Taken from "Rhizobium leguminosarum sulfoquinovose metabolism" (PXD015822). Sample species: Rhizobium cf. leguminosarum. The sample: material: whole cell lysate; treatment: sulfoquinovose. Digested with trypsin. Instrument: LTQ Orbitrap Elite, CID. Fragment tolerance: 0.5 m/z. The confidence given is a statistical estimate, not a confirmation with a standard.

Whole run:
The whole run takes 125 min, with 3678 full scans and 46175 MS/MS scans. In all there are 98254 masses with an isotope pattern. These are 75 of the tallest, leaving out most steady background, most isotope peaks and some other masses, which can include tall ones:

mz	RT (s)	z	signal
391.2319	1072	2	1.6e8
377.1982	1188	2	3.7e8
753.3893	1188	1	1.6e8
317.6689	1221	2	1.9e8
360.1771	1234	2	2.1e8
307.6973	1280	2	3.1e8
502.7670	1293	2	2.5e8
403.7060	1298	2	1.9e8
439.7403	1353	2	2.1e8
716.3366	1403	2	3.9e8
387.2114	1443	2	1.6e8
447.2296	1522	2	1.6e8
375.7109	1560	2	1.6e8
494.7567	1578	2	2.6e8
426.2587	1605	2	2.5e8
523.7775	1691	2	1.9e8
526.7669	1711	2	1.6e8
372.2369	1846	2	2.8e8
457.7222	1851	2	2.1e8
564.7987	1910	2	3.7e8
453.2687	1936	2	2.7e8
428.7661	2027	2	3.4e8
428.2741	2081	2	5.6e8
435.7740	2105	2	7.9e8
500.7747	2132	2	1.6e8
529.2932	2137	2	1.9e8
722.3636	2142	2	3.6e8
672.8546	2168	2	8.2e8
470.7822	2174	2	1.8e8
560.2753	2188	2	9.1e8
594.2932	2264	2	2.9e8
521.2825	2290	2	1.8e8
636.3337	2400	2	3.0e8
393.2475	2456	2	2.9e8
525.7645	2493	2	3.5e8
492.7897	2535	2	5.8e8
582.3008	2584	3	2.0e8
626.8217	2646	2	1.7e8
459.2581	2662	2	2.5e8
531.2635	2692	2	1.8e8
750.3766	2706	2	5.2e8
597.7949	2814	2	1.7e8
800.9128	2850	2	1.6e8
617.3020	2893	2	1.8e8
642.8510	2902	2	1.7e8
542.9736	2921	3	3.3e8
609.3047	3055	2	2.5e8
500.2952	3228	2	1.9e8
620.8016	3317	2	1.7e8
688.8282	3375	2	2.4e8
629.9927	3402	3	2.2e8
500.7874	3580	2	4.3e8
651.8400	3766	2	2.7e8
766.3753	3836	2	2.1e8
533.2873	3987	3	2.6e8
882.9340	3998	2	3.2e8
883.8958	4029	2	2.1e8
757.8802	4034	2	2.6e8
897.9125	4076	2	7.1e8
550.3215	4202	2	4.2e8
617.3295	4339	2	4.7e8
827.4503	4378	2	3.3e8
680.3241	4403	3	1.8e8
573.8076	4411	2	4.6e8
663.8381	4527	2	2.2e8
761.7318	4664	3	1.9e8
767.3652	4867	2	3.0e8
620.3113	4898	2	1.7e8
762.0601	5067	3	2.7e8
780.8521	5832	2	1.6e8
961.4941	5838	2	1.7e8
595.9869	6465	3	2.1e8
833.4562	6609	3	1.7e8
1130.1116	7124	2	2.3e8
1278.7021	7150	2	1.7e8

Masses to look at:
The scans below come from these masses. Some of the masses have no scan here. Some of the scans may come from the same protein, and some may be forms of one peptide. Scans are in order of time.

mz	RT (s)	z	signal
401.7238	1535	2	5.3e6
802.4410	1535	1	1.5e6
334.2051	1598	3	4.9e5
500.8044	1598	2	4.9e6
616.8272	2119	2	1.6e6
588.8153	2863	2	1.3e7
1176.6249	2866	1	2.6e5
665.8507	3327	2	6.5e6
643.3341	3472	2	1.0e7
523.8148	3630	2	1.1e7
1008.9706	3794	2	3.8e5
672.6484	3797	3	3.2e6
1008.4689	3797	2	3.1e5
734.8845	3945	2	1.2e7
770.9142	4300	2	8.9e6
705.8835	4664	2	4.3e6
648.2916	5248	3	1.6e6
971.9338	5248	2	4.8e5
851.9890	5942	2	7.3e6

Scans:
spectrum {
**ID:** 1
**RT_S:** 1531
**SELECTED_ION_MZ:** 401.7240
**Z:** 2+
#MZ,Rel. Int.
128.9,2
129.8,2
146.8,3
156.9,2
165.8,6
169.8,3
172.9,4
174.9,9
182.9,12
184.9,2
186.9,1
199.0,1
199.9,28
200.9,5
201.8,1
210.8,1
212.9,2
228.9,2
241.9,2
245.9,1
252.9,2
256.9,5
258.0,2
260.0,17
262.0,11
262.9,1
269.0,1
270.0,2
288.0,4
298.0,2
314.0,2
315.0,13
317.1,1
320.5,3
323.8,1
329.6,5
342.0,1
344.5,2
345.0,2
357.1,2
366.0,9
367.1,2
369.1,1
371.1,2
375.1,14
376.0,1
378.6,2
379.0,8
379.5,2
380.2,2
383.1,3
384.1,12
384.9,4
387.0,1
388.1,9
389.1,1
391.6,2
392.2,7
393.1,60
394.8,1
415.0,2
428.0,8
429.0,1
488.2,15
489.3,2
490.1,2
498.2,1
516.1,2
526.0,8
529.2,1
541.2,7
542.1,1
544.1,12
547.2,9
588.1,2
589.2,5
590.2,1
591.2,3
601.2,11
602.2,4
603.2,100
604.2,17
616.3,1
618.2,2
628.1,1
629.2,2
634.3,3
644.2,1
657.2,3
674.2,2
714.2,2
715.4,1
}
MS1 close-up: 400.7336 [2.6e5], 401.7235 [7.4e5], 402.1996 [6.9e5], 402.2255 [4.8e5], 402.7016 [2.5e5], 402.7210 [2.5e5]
Fragment ions: 174.9: y1 +R | 262.0: y2 +S | 375.1: y3 +L | 488.2: y4 +L | 603.2: y5 +D | 366.0: y6^2 +Q | 199.9: b2 +AQ | 315.0: b3 +D | 428.0: b4 +L | 541.2: b5 +L | 182.9: b2-NH3 | 393.1: precursor-H2O^2 | 376.0: y3 M+1 | 429.0: b4 M+1 | 489.3: y4 M+1 | 542.1: b5 M+1 | 604.2: y5 M+1
Candidates, best first:
  AQDLLSR, fairly confident

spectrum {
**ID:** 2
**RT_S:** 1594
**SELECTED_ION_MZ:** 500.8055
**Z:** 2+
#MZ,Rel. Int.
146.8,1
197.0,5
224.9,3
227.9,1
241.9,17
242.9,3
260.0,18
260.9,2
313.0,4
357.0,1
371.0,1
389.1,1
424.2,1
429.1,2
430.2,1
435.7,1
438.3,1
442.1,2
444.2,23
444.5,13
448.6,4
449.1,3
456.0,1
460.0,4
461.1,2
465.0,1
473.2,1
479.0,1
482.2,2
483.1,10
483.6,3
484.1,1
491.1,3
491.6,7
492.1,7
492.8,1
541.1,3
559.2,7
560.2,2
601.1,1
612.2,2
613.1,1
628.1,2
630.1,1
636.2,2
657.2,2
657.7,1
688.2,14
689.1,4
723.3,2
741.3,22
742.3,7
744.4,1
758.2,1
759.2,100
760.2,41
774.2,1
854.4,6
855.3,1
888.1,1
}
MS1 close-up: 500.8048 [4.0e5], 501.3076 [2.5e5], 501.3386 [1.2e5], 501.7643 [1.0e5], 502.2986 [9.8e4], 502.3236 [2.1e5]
Fragment ions: 260.0: y2 +LK | 460.0: y4 +AE | 559.2: y5 +V | 688.2: y6 +E | 759.2: y7 +A | 444.2: y8^2 +K | 241.9: b2 +LK | 313.0: b3 +A | 612.2: b6 +EVA | 741.3: b7 +E | 854.4: b8 +L | 224.9: b2-NH3 | 491.6: precursor-H2O^2 | 560.2: y5 M+1 | 689.1: y6 M+1 | 760.2: y7 M+1 | 855.3: b8 M+1
Candidates, best first:
  LKAEVAELK, confident

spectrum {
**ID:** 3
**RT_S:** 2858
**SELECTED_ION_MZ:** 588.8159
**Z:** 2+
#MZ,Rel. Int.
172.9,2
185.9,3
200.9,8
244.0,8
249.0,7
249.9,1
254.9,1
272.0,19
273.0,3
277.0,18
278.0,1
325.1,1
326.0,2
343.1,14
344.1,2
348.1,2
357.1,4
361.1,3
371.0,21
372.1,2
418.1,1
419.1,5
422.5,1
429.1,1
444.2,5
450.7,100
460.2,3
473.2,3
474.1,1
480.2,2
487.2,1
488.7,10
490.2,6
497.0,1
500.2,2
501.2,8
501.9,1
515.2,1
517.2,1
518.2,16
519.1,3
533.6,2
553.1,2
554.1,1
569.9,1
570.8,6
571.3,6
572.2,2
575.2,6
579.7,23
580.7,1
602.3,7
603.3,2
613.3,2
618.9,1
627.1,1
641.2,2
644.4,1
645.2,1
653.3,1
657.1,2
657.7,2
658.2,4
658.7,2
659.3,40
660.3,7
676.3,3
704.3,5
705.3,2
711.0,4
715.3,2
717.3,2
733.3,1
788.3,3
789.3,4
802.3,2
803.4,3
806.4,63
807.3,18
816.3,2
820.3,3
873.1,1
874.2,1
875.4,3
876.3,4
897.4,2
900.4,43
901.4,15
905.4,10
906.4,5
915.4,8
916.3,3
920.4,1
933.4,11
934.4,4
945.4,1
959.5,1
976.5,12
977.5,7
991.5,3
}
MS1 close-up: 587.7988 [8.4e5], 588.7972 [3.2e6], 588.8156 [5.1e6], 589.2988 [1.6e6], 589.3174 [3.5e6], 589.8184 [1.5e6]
Fragment ions: 357.1: y3 +LPK | 444.2: y4 +S | 501.2: y5 +G | 602.3: y6 +T | 659.3: y7 +G | 806.4: y8 +F | 905.4: y9 +V | 976.5: y10 +A | 488.7: y10^2 | 200.9: b2 +AE | 272.0: b3 +A | 371.0: b4 +V | 518.2: b5 +F | 575.2: b6 +G | 676.3: b7 +T | 820.3: b9 +GS | 933.4: b10 +L | 641.2: y7-H2O | 788.3: y8-H2O | 789.3: y8-NH3 | 500.2: b5-H2O | 658.2: b7-H2O | 915.4: b10-H2O | 172.9: a2 | 343.1: a4 | 490.2: a5 | 244.0: y2 or a3 | 579.7: precursor-H2O^2 | 372.1: b4 M+1 | 519.1: b5 M+1 | 603.3: y6 M+1 | 660.3: y7 M+1 | 807.3: y8 M+1 | 906.4: y9 M+1 | 916.3: b10-H2O M+1 | 934.4: b10 M+1 | 977.5: y10 M+1
Candidates, best first:
  AEAVFGTGSLPK, confident

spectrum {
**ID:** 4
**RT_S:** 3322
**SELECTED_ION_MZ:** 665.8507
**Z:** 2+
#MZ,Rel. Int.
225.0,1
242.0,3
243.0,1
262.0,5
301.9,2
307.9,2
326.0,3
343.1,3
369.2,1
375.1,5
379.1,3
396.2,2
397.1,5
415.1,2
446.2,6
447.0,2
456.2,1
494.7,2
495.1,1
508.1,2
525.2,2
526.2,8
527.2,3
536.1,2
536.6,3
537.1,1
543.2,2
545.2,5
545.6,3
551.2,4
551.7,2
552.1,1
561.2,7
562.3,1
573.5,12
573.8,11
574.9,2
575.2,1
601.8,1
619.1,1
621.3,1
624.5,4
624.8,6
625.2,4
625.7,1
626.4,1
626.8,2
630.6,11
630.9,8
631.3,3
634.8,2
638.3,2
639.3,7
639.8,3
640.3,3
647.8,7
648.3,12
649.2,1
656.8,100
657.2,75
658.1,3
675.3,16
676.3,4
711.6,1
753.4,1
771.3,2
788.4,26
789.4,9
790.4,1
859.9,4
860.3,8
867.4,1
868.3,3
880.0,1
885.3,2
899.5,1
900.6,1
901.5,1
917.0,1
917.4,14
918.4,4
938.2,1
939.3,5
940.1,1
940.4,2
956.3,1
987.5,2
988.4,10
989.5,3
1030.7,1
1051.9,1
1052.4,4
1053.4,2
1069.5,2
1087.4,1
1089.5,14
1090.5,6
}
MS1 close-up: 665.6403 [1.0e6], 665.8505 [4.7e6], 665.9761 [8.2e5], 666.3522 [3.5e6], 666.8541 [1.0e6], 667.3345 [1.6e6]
Fragment ions: 262.0: y2 +SR | 375.1: y3 +L | 446.2: y4 +A | 561.2: y5 +D | 675.3: y6 +N | 788.4: y7 +L | 917.4: y8 +E | 988.4: y9 +A | 1089.5: y10 +T | 545.2: y10^2 | 242.0: b2 +QL | 343.1: b3 +T | 1069.5: b10 | 326.0: b3-NH3 | 397.1: b4-NH3 | 525.2: b5-H2O | 526.2: b5-NH3 | 638.3: b6-H2O | 639.3: b6-NH3 | 868.3: b8-NH3 | 939.3: b9-NH3 | 1052.4: b10-NH3 | 656.8: precursor-H2O^2 | 447.0: y4 M+1 | 527.2: b5-NH3 M+1 | 562.3: y5 M+1 | 676.3: y6 M+1 | 789.4: y7 M+1 | 918.4: y8 M+1 | 940.1: b9-NH3 M+1 | 989.5: y9 M+1 | 1053.4: b10-NH3 M+1 | 1090.5: y10 M+1
Candidates, best first:
  QLTAELNDALSR, confident

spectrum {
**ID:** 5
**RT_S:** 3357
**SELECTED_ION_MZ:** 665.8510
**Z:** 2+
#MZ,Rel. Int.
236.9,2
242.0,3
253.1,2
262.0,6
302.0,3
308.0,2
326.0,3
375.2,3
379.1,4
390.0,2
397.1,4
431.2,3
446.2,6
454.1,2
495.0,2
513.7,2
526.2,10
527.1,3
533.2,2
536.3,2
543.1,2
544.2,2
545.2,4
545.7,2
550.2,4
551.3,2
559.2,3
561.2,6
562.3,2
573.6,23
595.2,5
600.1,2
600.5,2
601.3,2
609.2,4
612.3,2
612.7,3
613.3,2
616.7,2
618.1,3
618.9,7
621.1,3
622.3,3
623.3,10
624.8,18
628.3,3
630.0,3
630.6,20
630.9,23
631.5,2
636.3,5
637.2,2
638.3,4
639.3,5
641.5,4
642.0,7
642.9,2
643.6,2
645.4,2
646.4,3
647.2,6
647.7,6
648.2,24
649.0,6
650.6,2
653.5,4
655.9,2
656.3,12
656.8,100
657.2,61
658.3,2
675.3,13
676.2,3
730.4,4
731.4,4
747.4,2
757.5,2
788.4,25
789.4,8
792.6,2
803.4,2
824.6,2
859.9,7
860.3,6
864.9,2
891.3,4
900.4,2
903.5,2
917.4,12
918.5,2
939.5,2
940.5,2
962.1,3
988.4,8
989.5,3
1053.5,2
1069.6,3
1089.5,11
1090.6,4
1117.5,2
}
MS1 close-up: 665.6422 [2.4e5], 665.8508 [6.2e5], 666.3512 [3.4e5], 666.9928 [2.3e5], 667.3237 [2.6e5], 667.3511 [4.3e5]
The same precursor as scan 4. Shared peaks include scan 4's y3, y4, y5, y6, y7, y8, y9 and y10.
Fragment ions: 375.2: y3 +LSR | 446.2: y4 +A | 561.2: y5 +D | 675.3: y6 +N | 788.4: y7 +L | 917.4: y8 +E | 988.4: y9 +A | 1089.5: y10 +T | 656.3: b6 | 1069.6: b10 | 900.4: y8-NH3 | 326.0: b3-NH3 | 397.1: b4-NH3 | 526.2: b5-NH3 | 638.3: b6-H2O | 639.3: b6-NH3 | 628.3: a6 | 656.8: precursor-H2O^2 | 527.1: b5-NH3 M+1 | 562.3: y5 M+1 | 676.2: y6 M+1 | 789.4: y7 M+1 | 918.5: y8 M+1 | 989.5: y9 M+1 | 1090.6: y10 M+1
Candidates, best first:
  QLTAELNDALSR, confident

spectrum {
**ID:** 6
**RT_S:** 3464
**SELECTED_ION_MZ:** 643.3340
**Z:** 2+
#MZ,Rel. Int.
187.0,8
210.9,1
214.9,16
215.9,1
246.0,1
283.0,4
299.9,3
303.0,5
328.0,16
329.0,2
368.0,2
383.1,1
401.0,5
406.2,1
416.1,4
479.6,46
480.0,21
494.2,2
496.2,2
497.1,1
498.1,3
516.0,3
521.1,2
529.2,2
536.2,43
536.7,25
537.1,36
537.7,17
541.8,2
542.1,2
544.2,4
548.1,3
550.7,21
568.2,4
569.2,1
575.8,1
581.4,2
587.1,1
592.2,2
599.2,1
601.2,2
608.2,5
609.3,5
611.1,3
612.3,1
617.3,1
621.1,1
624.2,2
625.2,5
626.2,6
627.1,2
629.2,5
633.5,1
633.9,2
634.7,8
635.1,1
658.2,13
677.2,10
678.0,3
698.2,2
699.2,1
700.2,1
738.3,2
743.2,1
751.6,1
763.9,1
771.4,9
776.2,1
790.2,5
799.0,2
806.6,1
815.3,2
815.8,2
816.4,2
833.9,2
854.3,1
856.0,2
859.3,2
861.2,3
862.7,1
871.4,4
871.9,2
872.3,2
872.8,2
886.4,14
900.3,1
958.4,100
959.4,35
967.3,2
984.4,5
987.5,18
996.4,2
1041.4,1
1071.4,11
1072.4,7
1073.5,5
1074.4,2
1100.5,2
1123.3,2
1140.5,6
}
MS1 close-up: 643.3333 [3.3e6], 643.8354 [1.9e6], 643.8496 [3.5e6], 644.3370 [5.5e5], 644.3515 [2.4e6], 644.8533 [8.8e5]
Fragment ions: 548.1: y4 | 677.2: y5 +E | 790.2: y6 +I | 861.2: y7 +A | 958.4: y8 +P | 479.6: y8^2 | 1071.4: y9 +L | 536.2: y9^2 | 214.9: b2 +TL | 328.0: b3 +L | 609.3: b6 +PAI | 401.0: y3-H2O | 187.0: a2 | 678.0: y5 M+1 | 959.4: y8 M+1 | 1072.4: y9 M+1
Candidates, best first:
  TLLPAIEEEDR, confident

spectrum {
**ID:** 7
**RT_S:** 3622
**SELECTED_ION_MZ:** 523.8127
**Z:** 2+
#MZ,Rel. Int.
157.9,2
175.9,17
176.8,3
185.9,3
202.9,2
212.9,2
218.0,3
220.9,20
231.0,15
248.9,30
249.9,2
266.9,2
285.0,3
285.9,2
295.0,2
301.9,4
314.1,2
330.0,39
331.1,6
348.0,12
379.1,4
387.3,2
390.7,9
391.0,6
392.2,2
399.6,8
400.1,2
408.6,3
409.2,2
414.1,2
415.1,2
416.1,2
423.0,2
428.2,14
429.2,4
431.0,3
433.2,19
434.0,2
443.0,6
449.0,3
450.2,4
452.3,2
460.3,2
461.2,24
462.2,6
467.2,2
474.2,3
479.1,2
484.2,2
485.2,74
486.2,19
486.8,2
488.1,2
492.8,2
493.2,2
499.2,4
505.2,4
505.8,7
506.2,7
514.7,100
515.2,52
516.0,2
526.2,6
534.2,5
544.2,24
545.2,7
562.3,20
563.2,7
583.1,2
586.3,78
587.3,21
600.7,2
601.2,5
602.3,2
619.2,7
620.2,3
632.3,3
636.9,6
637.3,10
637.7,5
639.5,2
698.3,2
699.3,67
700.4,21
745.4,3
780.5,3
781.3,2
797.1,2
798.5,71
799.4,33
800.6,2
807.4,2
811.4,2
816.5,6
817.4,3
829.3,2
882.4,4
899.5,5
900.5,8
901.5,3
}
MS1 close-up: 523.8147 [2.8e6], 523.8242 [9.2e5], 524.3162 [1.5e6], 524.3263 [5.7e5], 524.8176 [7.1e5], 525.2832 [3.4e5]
Fragment ions: 218.0: y2 +AK | 428.2: y4 +PL | 485.2: y5 +G | 586.3: y6 +T | 699.3: y7 +L | 798.5: y8 +V | 399.6: y8^2 | 899.5: y9 +T | 348.0: b3 +FTV | 461.2: b4 +L | 562.3: b5 +T | 619.2: b6 +G | 900.5: b9 +PLA | 467.2: y5-H2O | 390.7: y8-H2O^2 | 231.0: b2-H2O | 330.0: b3-H2O | 544.2: b5-H2O | 601.2: b6-H2O | 433.2: a4 | 534.2: a5 | 514.7: precursor-H2O^2 | 429.2: y4 M+1 | 462.2: b4 M+1 | 486.2: y5 M+1 | 545.2: b5-H2O M+1 | 563.2: b5 M+1 | 587.3: y6 M+1 | 602.3: b6-H2O M+1 | 620.2: b6 M+1 | 700.4: y7 M+1 | 799.4: y8 M+1 | 901.5: b9 M+1
Candidates, best first:
  FTVLTGPLAK, confident

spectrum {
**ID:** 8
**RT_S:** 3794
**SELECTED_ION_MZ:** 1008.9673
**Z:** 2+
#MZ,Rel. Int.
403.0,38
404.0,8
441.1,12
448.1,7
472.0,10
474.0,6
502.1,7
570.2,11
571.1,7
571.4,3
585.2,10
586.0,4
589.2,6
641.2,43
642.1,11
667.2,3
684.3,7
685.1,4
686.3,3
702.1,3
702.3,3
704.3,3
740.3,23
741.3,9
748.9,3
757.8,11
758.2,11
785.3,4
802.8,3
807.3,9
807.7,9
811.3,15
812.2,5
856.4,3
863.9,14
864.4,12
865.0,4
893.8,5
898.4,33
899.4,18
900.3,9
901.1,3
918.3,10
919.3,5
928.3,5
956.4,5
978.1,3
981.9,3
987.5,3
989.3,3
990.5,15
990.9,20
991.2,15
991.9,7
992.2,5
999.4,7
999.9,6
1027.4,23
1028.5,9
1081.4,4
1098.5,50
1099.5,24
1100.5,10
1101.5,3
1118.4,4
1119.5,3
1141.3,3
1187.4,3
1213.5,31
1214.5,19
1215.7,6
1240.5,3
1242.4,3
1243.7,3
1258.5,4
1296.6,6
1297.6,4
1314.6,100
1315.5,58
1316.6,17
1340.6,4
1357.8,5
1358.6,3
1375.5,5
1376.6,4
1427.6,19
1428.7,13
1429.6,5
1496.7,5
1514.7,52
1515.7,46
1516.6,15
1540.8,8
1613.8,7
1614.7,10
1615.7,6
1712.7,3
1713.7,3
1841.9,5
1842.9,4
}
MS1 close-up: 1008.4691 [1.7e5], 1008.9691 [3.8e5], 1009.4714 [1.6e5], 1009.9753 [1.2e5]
Fragment ions: 441.1: y3 +HER | 570.2: y4 +E | 641.2: y5 +A | 740.3: y6 +V | 811.3: y7 +A | 898.4: y8 +S | 1027.4: y9 +E | 1098.5: y10 +A | 1213.5: y11 +D | 1314.6: y12 +T | 1427.6: y13 +I | 1514.7: y14 +S | 757.8: y14^2 | 1613.8: y15 +V | 807.3: y15^2 | 863.9: y16^2 +L | 403.0: b3 +C[Carbamidomethyl]EL | 502.1: b4 +V | 589.2: b5 +S | 702.3: b6 +I | 918.3: b8 +TD | 989.3: b9 +A | 1118.4: b10 +E | 1375.5: b13 +SAV | 1712.7: b16 +AEH | 1841.9: b17 +E | 1081.4: y10-NH3 | 1296.6: y12-H2O | 1496.7: y14-H2O | 684.3: b6-H2O | 785.3: b7-H2O | 1187.4: b11-H2O | 1258.5: b12-H2O | 999.4: precursor-H2O^2 | 404.0: b3 M+1 | 642.1: y5 M+1 | 685.1: b6-H2O M+1 | 741.3: y6 M+1 | 812.2: y7 M+1 | 899.4: y8 M+1 | 919.3: b8 M+1 | 1028.5: y9 M+1 | 1099.5: y10 M+1 | 1119.5: b10 M+1 | 1214.5: y11 M+1 | 1315.5: y12 M+1 | 1376.6: b13 M+1 | 1428.7: y13 M+1 | 1515.7: y14 M+1 | 1713.7: b16 M+1 | 1842.9: b17 M+1
Candidates, best first:
  C[Carbamidomethyl]ELVSITDAESAVAEHER with an M+1 precursor, confident

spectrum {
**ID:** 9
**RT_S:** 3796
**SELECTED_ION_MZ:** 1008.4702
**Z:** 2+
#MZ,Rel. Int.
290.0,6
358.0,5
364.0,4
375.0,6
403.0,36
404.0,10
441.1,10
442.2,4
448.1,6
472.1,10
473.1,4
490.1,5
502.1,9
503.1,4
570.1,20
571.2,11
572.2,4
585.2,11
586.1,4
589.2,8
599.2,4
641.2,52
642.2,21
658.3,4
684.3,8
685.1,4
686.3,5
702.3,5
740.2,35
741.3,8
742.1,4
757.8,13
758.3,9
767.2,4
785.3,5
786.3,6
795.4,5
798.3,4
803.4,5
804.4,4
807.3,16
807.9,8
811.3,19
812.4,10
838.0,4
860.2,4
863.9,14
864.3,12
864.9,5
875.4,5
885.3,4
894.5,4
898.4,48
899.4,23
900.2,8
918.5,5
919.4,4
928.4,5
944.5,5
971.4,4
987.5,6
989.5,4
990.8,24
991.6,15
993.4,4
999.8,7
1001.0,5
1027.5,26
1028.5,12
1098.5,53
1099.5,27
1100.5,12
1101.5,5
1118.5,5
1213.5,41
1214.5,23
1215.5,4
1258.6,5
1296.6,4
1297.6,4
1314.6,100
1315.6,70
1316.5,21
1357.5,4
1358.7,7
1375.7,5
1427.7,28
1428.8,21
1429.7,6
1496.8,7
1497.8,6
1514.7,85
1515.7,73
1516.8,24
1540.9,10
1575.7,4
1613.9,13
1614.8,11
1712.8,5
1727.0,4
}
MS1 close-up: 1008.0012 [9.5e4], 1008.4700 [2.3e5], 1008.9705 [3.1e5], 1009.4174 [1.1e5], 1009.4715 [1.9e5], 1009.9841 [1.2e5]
Fragment ions: 441.1: y3 +HER | 570.1: y4 +E | 641.2: y5 +A | 740.2: y6 +V | 811.3: y7 +A | 898.4: y8 +S | 1027.5: y9 +E | 1098.5: y10 +A | 1213.5: y11 +D | 1314.6: y12 +T | 1427.7: y13 +I | 1514.7: y14 +S | 757.8: y14^2 | 1613.9: y15 +V | 807.3: y15^2 | 1727.0: y16 +L | 863.9: y16^2 | 290.0: b2 +C[Carbamidomethyl]E | 403.0: b3 +L | 502.1: b4 +V | 589.2: b5 +S | 702.3: b6 +I | 803.4: b7 +T | 918.5: b8 +D | 989.5: b9 +A | 1118.5: b10 +E | 1375.7: b13 +SAV | 1575.7: b15 +AE | 1712.8: b16 +H | 1296.6: y12-H2O | 1297.6: y12-NH3 | 1496.8: y14-H2O | 684.3: b6-H2O | 785.3: b7-H2O | 971.4: b9-H2O | 1258.6: b12-H2O | 1357.5: b13-H2O | 404.0: b3 M+1 | 442.2: y3 M+1 | 642.2: y5 M+1 | 685.1: b6-H2O M+1 | 741.3: y6 M+1 | 812.4: y7 M+1 | 899.4: y8 M+1 | 1028.5: y9 M+1 | 1099.5: y10 M+1 | 1214.5: y11 M+1 | 1315.6: y12 M+1 | 1428.8: y13 M+1 | 1497.8: y14-H2O M+1 | 1515.7: y14 M+1 | 1614.8: y15 M+1
Candidates, best first:
  C[Carbamidomethyl]ELVSITDAESAVAEHER, confident

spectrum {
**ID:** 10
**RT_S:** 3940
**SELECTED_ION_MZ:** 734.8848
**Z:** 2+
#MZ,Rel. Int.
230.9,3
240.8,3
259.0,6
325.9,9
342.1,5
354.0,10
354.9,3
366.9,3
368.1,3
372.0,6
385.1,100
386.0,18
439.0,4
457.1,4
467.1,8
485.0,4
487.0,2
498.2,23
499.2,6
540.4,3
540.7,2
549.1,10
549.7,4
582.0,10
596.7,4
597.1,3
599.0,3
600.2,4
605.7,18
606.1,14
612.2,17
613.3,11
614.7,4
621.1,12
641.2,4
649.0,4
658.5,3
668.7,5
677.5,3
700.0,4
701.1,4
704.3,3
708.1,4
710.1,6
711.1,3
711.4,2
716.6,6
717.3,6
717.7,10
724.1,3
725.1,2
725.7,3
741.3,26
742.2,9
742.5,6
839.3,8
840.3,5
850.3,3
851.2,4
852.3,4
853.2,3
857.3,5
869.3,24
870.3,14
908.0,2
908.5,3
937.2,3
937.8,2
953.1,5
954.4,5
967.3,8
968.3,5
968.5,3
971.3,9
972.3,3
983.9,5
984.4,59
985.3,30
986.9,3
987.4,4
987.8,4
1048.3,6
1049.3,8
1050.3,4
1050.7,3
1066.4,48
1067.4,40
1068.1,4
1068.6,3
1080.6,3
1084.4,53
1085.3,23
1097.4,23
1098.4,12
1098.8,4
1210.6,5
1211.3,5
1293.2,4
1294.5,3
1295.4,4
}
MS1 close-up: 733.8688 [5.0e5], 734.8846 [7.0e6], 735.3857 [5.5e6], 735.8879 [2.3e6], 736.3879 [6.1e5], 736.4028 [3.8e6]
Fragment ions: 385.1: y3 +PLR | 498.2: y4 +L | 612.2: y5 +N | 741.3: y6 +E | 869.3: y7 +Q | 984.4: y8 +D | 1097.4: y9 +L | 549.1: y9^2 | 1210.6: y10 +I | 605.7: y10^2 | 259.0: b2 +EE | 372.0: b3 +I | 600.2: b5 +LD | 857.3: b7 +QE | 971.3: b8 +N | 1084.4: b9 +L | 1294.5: b11 +PL | 967.3: y8-NH3 | 354.0: b3-H2O | 467.1: b4-H2O | 582.0: b5-H2O | 710.1: b6-H2O | 839.3: b7-H2O | 954.4: b8-NH3 | 1066.4: b9-H2O | 230.9: a2 | 457.1: a4 | 354.9: b3-H2O M+1 | 386.0: y3 M+1 | 499.2: y4 M+1 | 742.2: y6 M+1 | 870.3: y7 M+1 | 968.3: y8-NH3 M+1 | 972.3: b8 M+1 | 985.3: y8 M+1 | 1067.4: b9-H2O M+1 | 1085.3: b9 M+1 | 1098.4: y9 M+1
Candidates, best first:
  EEILDQENLPLR, confident

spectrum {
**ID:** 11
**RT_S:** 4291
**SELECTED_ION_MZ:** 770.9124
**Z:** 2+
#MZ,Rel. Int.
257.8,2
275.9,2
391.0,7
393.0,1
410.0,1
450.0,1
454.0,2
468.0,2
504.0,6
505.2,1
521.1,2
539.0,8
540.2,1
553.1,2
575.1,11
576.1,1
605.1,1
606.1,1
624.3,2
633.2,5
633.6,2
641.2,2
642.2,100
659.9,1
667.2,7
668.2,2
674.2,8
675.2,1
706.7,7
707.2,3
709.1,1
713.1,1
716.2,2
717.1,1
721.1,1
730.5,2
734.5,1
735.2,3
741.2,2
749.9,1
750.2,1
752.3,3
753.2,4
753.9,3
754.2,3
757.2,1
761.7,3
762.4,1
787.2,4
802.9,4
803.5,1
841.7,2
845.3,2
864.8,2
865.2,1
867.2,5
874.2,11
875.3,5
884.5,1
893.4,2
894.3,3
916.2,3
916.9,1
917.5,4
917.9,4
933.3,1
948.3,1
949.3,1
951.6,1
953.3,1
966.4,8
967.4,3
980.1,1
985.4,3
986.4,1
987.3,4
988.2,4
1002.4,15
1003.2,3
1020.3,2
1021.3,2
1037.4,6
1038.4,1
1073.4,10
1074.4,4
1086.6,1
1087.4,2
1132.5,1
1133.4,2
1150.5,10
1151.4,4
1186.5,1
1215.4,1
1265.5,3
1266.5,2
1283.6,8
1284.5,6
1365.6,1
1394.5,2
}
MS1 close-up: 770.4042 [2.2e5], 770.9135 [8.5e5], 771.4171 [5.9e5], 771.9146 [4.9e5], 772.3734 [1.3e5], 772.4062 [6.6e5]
Fragment ions: 275.9: y2 +EK | 391.0: y3 +D | 504.0: y4 +L | 575.1: y5 +A | 674.2: y6 +V | 787.2: y7 +L | 874.2: y8 +S | 1002.4: y9 +Q | 1073.4: y10 +A | 1283.6: y12 +PL | 642.2: y12^2 | 706.7: y13^2 +E | 257.8: b3 +GAE | 468.0: b5 +PL | 539.0: b6 +A | 667.2: b7 +Q | 754.2: b8 +S | 867.2: b9 +L | 966.4: b10 +V | 1037.4: b11 +A | 1150.5: b12 +L | 985.4: y9-NH3 | 1020.3: b11-NH3 | 1133.4: b12-NH3 | 761.7: precursor-H2O^2 | 505.2: y4 M+1 | 540.2: b6 M+1 | 576.1: y5 M+1 | 668.2: b7 M+1 | 675.2: y6 M+1 | 875.3: y8 M+1 | 967.4: b10 M+1 | 986.4: y9-NH3 M+1 | 1003.2: y9 M+1 | 1038.4: b11 M+1 | 1074.4: y10 M+1 | 1151.4: b12 M+1 | 1284.5: y12 M+1
Candidates, best first:
  GAEPLAQSLVALDEK, confident

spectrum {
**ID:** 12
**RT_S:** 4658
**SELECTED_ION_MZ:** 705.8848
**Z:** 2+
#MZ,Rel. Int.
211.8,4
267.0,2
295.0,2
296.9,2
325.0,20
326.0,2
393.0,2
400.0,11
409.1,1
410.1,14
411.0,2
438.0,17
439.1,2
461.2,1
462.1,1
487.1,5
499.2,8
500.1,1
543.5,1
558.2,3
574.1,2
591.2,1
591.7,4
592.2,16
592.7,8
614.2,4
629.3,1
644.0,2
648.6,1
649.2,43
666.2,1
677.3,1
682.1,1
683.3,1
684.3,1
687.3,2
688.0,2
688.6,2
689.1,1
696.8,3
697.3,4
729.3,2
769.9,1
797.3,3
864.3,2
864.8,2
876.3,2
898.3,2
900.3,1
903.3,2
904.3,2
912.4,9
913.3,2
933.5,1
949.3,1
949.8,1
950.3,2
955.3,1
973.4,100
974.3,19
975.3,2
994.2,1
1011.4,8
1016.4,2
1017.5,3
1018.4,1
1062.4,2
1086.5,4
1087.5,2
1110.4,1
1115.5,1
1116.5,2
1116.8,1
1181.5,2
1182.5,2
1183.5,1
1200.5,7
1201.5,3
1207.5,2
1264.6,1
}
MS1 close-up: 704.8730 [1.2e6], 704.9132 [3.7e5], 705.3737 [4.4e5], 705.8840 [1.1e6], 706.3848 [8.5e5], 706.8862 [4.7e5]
Fragment ions: 400.0: y4 | 499.2: y5 +V | 614.2: y6 +D | 876.3: y8 +FD | 973.4: y9 +P | 487.1: y9^2 | 1086.5: y10 +I | 1200.5: y11 +N | 649.2: y12^2 +P | 325.0: b3 +IPN | 438.0: b4 +I | 797.3: b7 +PFD | 912.4: b8 +D | 1011.4: b9 +V | 1207.5: b11 +PV | 1182.5: y11-H2O | 591.7: y11-H2O^2 | 410.1: a4 | 696.8: precursor-H2O^2 | 439.1: b4 M+1 | 500.1: y5 M+1 | 913.3: b8 M+1 | 974.3: y9 M+1 | 1087.5: y10 M+1 | 1183.5: y11-H2O M+1 | 1201.5: y11 M+1
Candidates, best first:
  IPNIPFDDVPVGK, confident

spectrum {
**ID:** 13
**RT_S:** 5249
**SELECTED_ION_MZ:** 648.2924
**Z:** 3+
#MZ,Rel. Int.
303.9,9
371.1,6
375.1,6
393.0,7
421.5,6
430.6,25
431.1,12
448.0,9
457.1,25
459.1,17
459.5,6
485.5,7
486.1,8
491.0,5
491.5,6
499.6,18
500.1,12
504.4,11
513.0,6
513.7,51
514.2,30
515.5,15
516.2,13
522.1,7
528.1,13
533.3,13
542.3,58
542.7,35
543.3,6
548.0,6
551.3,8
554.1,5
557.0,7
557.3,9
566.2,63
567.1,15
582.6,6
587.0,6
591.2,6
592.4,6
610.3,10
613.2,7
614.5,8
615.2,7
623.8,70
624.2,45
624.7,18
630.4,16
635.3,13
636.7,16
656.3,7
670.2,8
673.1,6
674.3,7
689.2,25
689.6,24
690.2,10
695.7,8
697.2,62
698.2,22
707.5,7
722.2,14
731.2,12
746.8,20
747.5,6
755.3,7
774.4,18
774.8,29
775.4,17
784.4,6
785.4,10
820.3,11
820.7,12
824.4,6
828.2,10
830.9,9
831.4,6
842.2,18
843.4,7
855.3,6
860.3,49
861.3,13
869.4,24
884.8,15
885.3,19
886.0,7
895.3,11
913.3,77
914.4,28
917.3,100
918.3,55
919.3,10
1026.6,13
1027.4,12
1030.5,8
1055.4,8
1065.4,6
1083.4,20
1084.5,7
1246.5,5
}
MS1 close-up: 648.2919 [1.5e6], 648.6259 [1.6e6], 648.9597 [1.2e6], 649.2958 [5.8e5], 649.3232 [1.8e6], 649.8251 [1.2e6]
Fragment ions: 566.2: y4 | 697.2: y5 +M | 860.3: y6 +Y | 430.6: y6^2 | 917.3: y7 +G | 1030.5: y8 +L | 515.5: y8^2 | 551.3: y9^2 +A | 656.3: b5 | 913.3: b8 +GEA | 457.1: b8^2 | 513.7: b9^2 +L | 1083.4: b10 +G | 542.3: b10^2 | 1246.5: b11 +Y | 623.8: b11^2 | 689.2: b12^2 +M | 746.8: b13^2 +D | 820.3: b14^2 +F | 885.3: b15^2 +E | 635.3: y11-H2O^2 | 895.3: b8-H2O | 1065.4: b10-H2O | 533.3: b10-H2O^2 | 842.2: b7 or y6-H2O | 567.1: y4 M+1 | 698.2: y5 M+1 | 861.3: y6 M+1 | 914.4: b8 M+1 | 918.3: y7 M+1 | 1084.5: b10 M+1
Candidates, best first:
  EHFEIGEALGYMDFER, confident

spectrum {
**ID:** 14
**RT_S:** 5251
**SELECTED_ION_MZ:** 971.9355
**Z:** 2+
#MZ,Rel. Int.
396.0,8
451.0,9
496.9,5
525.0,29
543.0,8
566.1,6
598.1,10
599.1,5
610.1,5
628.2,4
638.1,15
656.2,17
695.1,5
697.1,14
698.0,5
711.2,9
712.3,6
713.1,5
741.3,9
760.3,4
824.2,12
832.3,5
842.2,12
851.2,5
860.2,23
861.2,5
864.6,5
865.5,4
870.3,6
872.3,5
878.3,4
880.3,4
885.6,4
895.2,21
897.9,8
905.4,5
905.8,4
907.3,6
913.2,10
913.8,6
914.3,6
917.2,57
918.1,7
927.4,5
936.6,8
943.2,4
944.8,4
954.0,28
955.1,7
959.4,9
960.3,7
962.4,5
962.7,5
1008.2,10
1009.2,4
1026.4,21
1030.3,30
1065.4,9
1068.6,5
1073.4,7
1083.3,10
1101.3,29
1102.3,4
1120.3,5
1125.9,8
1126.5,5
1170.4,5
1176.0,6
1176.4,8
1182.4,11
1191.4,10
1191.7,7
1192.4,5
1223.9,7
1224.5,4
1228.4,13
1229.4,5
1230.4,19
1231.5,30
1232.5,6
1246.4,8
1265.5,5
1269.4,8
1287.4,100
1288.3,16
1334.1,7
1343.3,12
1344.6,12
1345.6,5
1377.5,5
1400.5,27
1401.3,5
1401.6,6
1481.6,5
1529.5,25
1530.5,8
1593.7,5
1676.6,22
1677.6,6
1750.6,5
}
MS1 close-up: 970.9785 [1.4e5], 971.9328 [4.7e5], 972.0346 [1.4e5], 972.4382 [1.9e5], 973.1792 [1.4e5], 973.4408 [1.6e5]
Same neutral mass as scan 13, at another charge and at about the same time. Shared peaks include that scan's b8, b10, b11, y4, y5, y6, y7 and y8.
Fragment ions: 451.0: y3 +FER | 566.1: y4 +D | 697.1: y5 +M | 860.2: y6 +Y | 917.2: y7 +G | 1030.3: y8 +L | 1101.3: y9 +A | 1230.4: y10 +E | 1287.4: y11 +G | 1400.5: y12 +I | 1529.5: y13 +E | 1676.6: y14 +F | 907.3: y15^2 +H | 543.0: b4 | 656.2: b5 +I | 842.2: b7 +GE | 913.2: b8 +A | 1026.4: b9 +L | 1083.3: b10 +G | 1246.4: b11 +Y | 1377.5: b12 +M | 1269.4: y11-H2O | 396.0: b3-H2O | 525.0: b4-H2O | 638.1: b5-H2O | 695.1: b6-H2O | 824.2: b7-H2O | 895.2: b8-H2O | 1008.2: b9-H2O | 1065.4: b10-H2O | 1228.4: b11-H2O | 1750.6: b15-H2O | 628.2: a5 | 698.0: y5 M+1 | 861.2: y6 M+1 | 918.1: y7 M+1 | 1009.2: b9-H2O M+1 | 1102.3: y9 M+1 | 1229.4: b11-H2O M+1 | 1288.3: y11 M+1 | 1530.5: y13 M+1 | 1677.6: y14 M+1
Candidates, best first:
  EHFEIGEALGYMDFER, confident

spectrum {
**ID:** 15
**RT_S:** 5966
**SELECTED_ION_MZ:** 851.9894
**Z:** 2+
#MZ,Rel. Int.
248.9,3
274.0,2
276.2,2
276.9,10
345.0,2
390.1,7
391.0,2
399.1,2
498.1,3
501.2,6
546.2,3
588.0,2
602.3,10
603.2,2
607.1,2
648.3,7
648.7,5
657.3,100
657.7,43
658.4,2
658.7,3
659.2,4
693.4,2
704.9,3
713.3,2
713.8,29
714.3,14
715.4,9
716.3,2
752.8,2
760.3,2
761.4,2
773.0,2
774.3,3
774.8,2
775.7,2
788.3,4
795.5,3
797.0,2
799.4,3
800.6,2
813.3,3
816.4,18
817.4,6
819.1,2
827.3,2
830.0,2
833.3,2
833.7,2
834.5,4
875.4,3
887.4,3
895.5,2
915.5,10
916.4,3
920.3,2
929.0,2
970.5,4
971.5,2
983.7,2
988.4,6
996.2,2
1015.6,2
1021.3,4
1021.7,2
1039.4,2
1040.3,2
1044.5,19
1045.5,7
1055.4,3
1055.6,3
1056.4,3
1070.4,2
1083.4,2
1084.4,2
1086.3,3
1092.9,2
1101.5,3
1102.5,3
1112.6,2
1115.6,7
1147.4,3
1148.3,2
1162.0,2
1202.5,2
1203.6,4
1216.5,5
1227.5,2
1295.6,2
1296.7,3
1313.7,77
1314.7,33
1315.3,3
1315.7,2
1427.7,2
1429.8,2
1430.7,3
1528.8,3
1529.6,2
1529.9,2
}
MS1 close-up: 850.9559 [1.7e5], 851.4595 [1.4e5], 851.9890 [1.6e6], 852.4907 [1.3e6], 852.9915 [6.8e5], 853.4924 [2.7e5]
Fragment ions: 274.0: y2 +VR | 501.2: y4 +NL | 602.3: y5 +T | 715.4: y6 +L | 816.4: y7 +T | 915.5: y8 +V | 1044.5: y9 +E | 1115.6: y10 +A | 1216.5: y11 +T | 1313.7: y12 +P | 657.3: y12^2 | 713.8: y13^2 +I | 276.9: b2 +YL | 390.1: b3 +I | 659.2: b6 +PTA | 788.3: b7 +E | 887.4: b8 +V | 988.4: b9 +T | 1101.5: b10 +L | 1202.5: b11 +T | 1429.8: b13 +NL | 1528.8: b14 +V | 799.4: y7-NH3 | 1295.6: y12-H2O | 1296.7: y12-NH3 | 970.5: b9-H2O | 391.0: b3 M+1 | 603.2: y5 M+1 | 716.3: y6 M+1 | 817.4: y7 M+1 | 916.4: y8 M+1 | 971.5: b9-H2O M+1 | 1045.5: y9 M+1 | 1314.7: y12 M+1 | 1529.6: b14 M+1
Candidates, best first:
  YLIPTAEVTLTNLVR, confident

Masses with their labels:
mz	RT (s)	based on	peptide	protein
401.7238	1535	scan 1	AQDLLSR	serS
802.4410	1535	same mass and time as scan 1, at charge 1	AQDLLSR	serS
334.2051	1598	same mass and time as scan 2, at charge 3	LKAEVAELK	a variant or close relative of serS
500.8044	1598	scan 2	LKAEVAELK	a variant or close relative of serS
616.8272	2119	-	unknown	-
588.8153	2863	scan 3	AEAVFGTGSLPK	serS
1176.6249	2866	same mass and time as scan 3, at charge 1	AEAVFGTGSLPK	serS
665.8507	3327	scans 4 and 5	QLTAELNDALSR	serS
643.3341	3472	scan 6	TLLPAIEEEDR	serS
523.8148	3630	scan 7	FTVLTGPLAK	serS
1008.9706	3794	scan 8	C[Carbamidomethyl]ELVSITDAESAVAEHER with an M+1 precursor	serS
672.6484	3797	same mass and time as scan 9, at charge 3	C[Carbamidomethyl]ELVSITDAESAVAEHER	serS
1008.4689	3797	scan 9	C[Carbamidomethyl]ELVSITDAESAVAEHER	serS
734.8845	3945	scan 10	EEILDQENLPLR	a variant or close relative of serS
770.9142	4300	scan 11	GAEPLAQSLVALDEK	serS
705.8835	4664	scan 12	IPNIPFDDVPVGK	serS
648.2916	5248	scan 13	EHFEIGEALGYMDFER	serS
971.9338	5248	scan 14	EHFEIGEALGYMDFER	serS
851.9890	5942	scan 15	YLIPTAEVTLTNLVR	serS

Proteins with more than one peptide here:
- Scans 1, 2, 3, 4, 5, 6, 7, 8, 9, 10, 11, 12, 13, 14 and 15: 12 peptides of Serine--tRNA ligase (serS, A0A179B948, Rhizobium leguminosarum) or of its close relatives.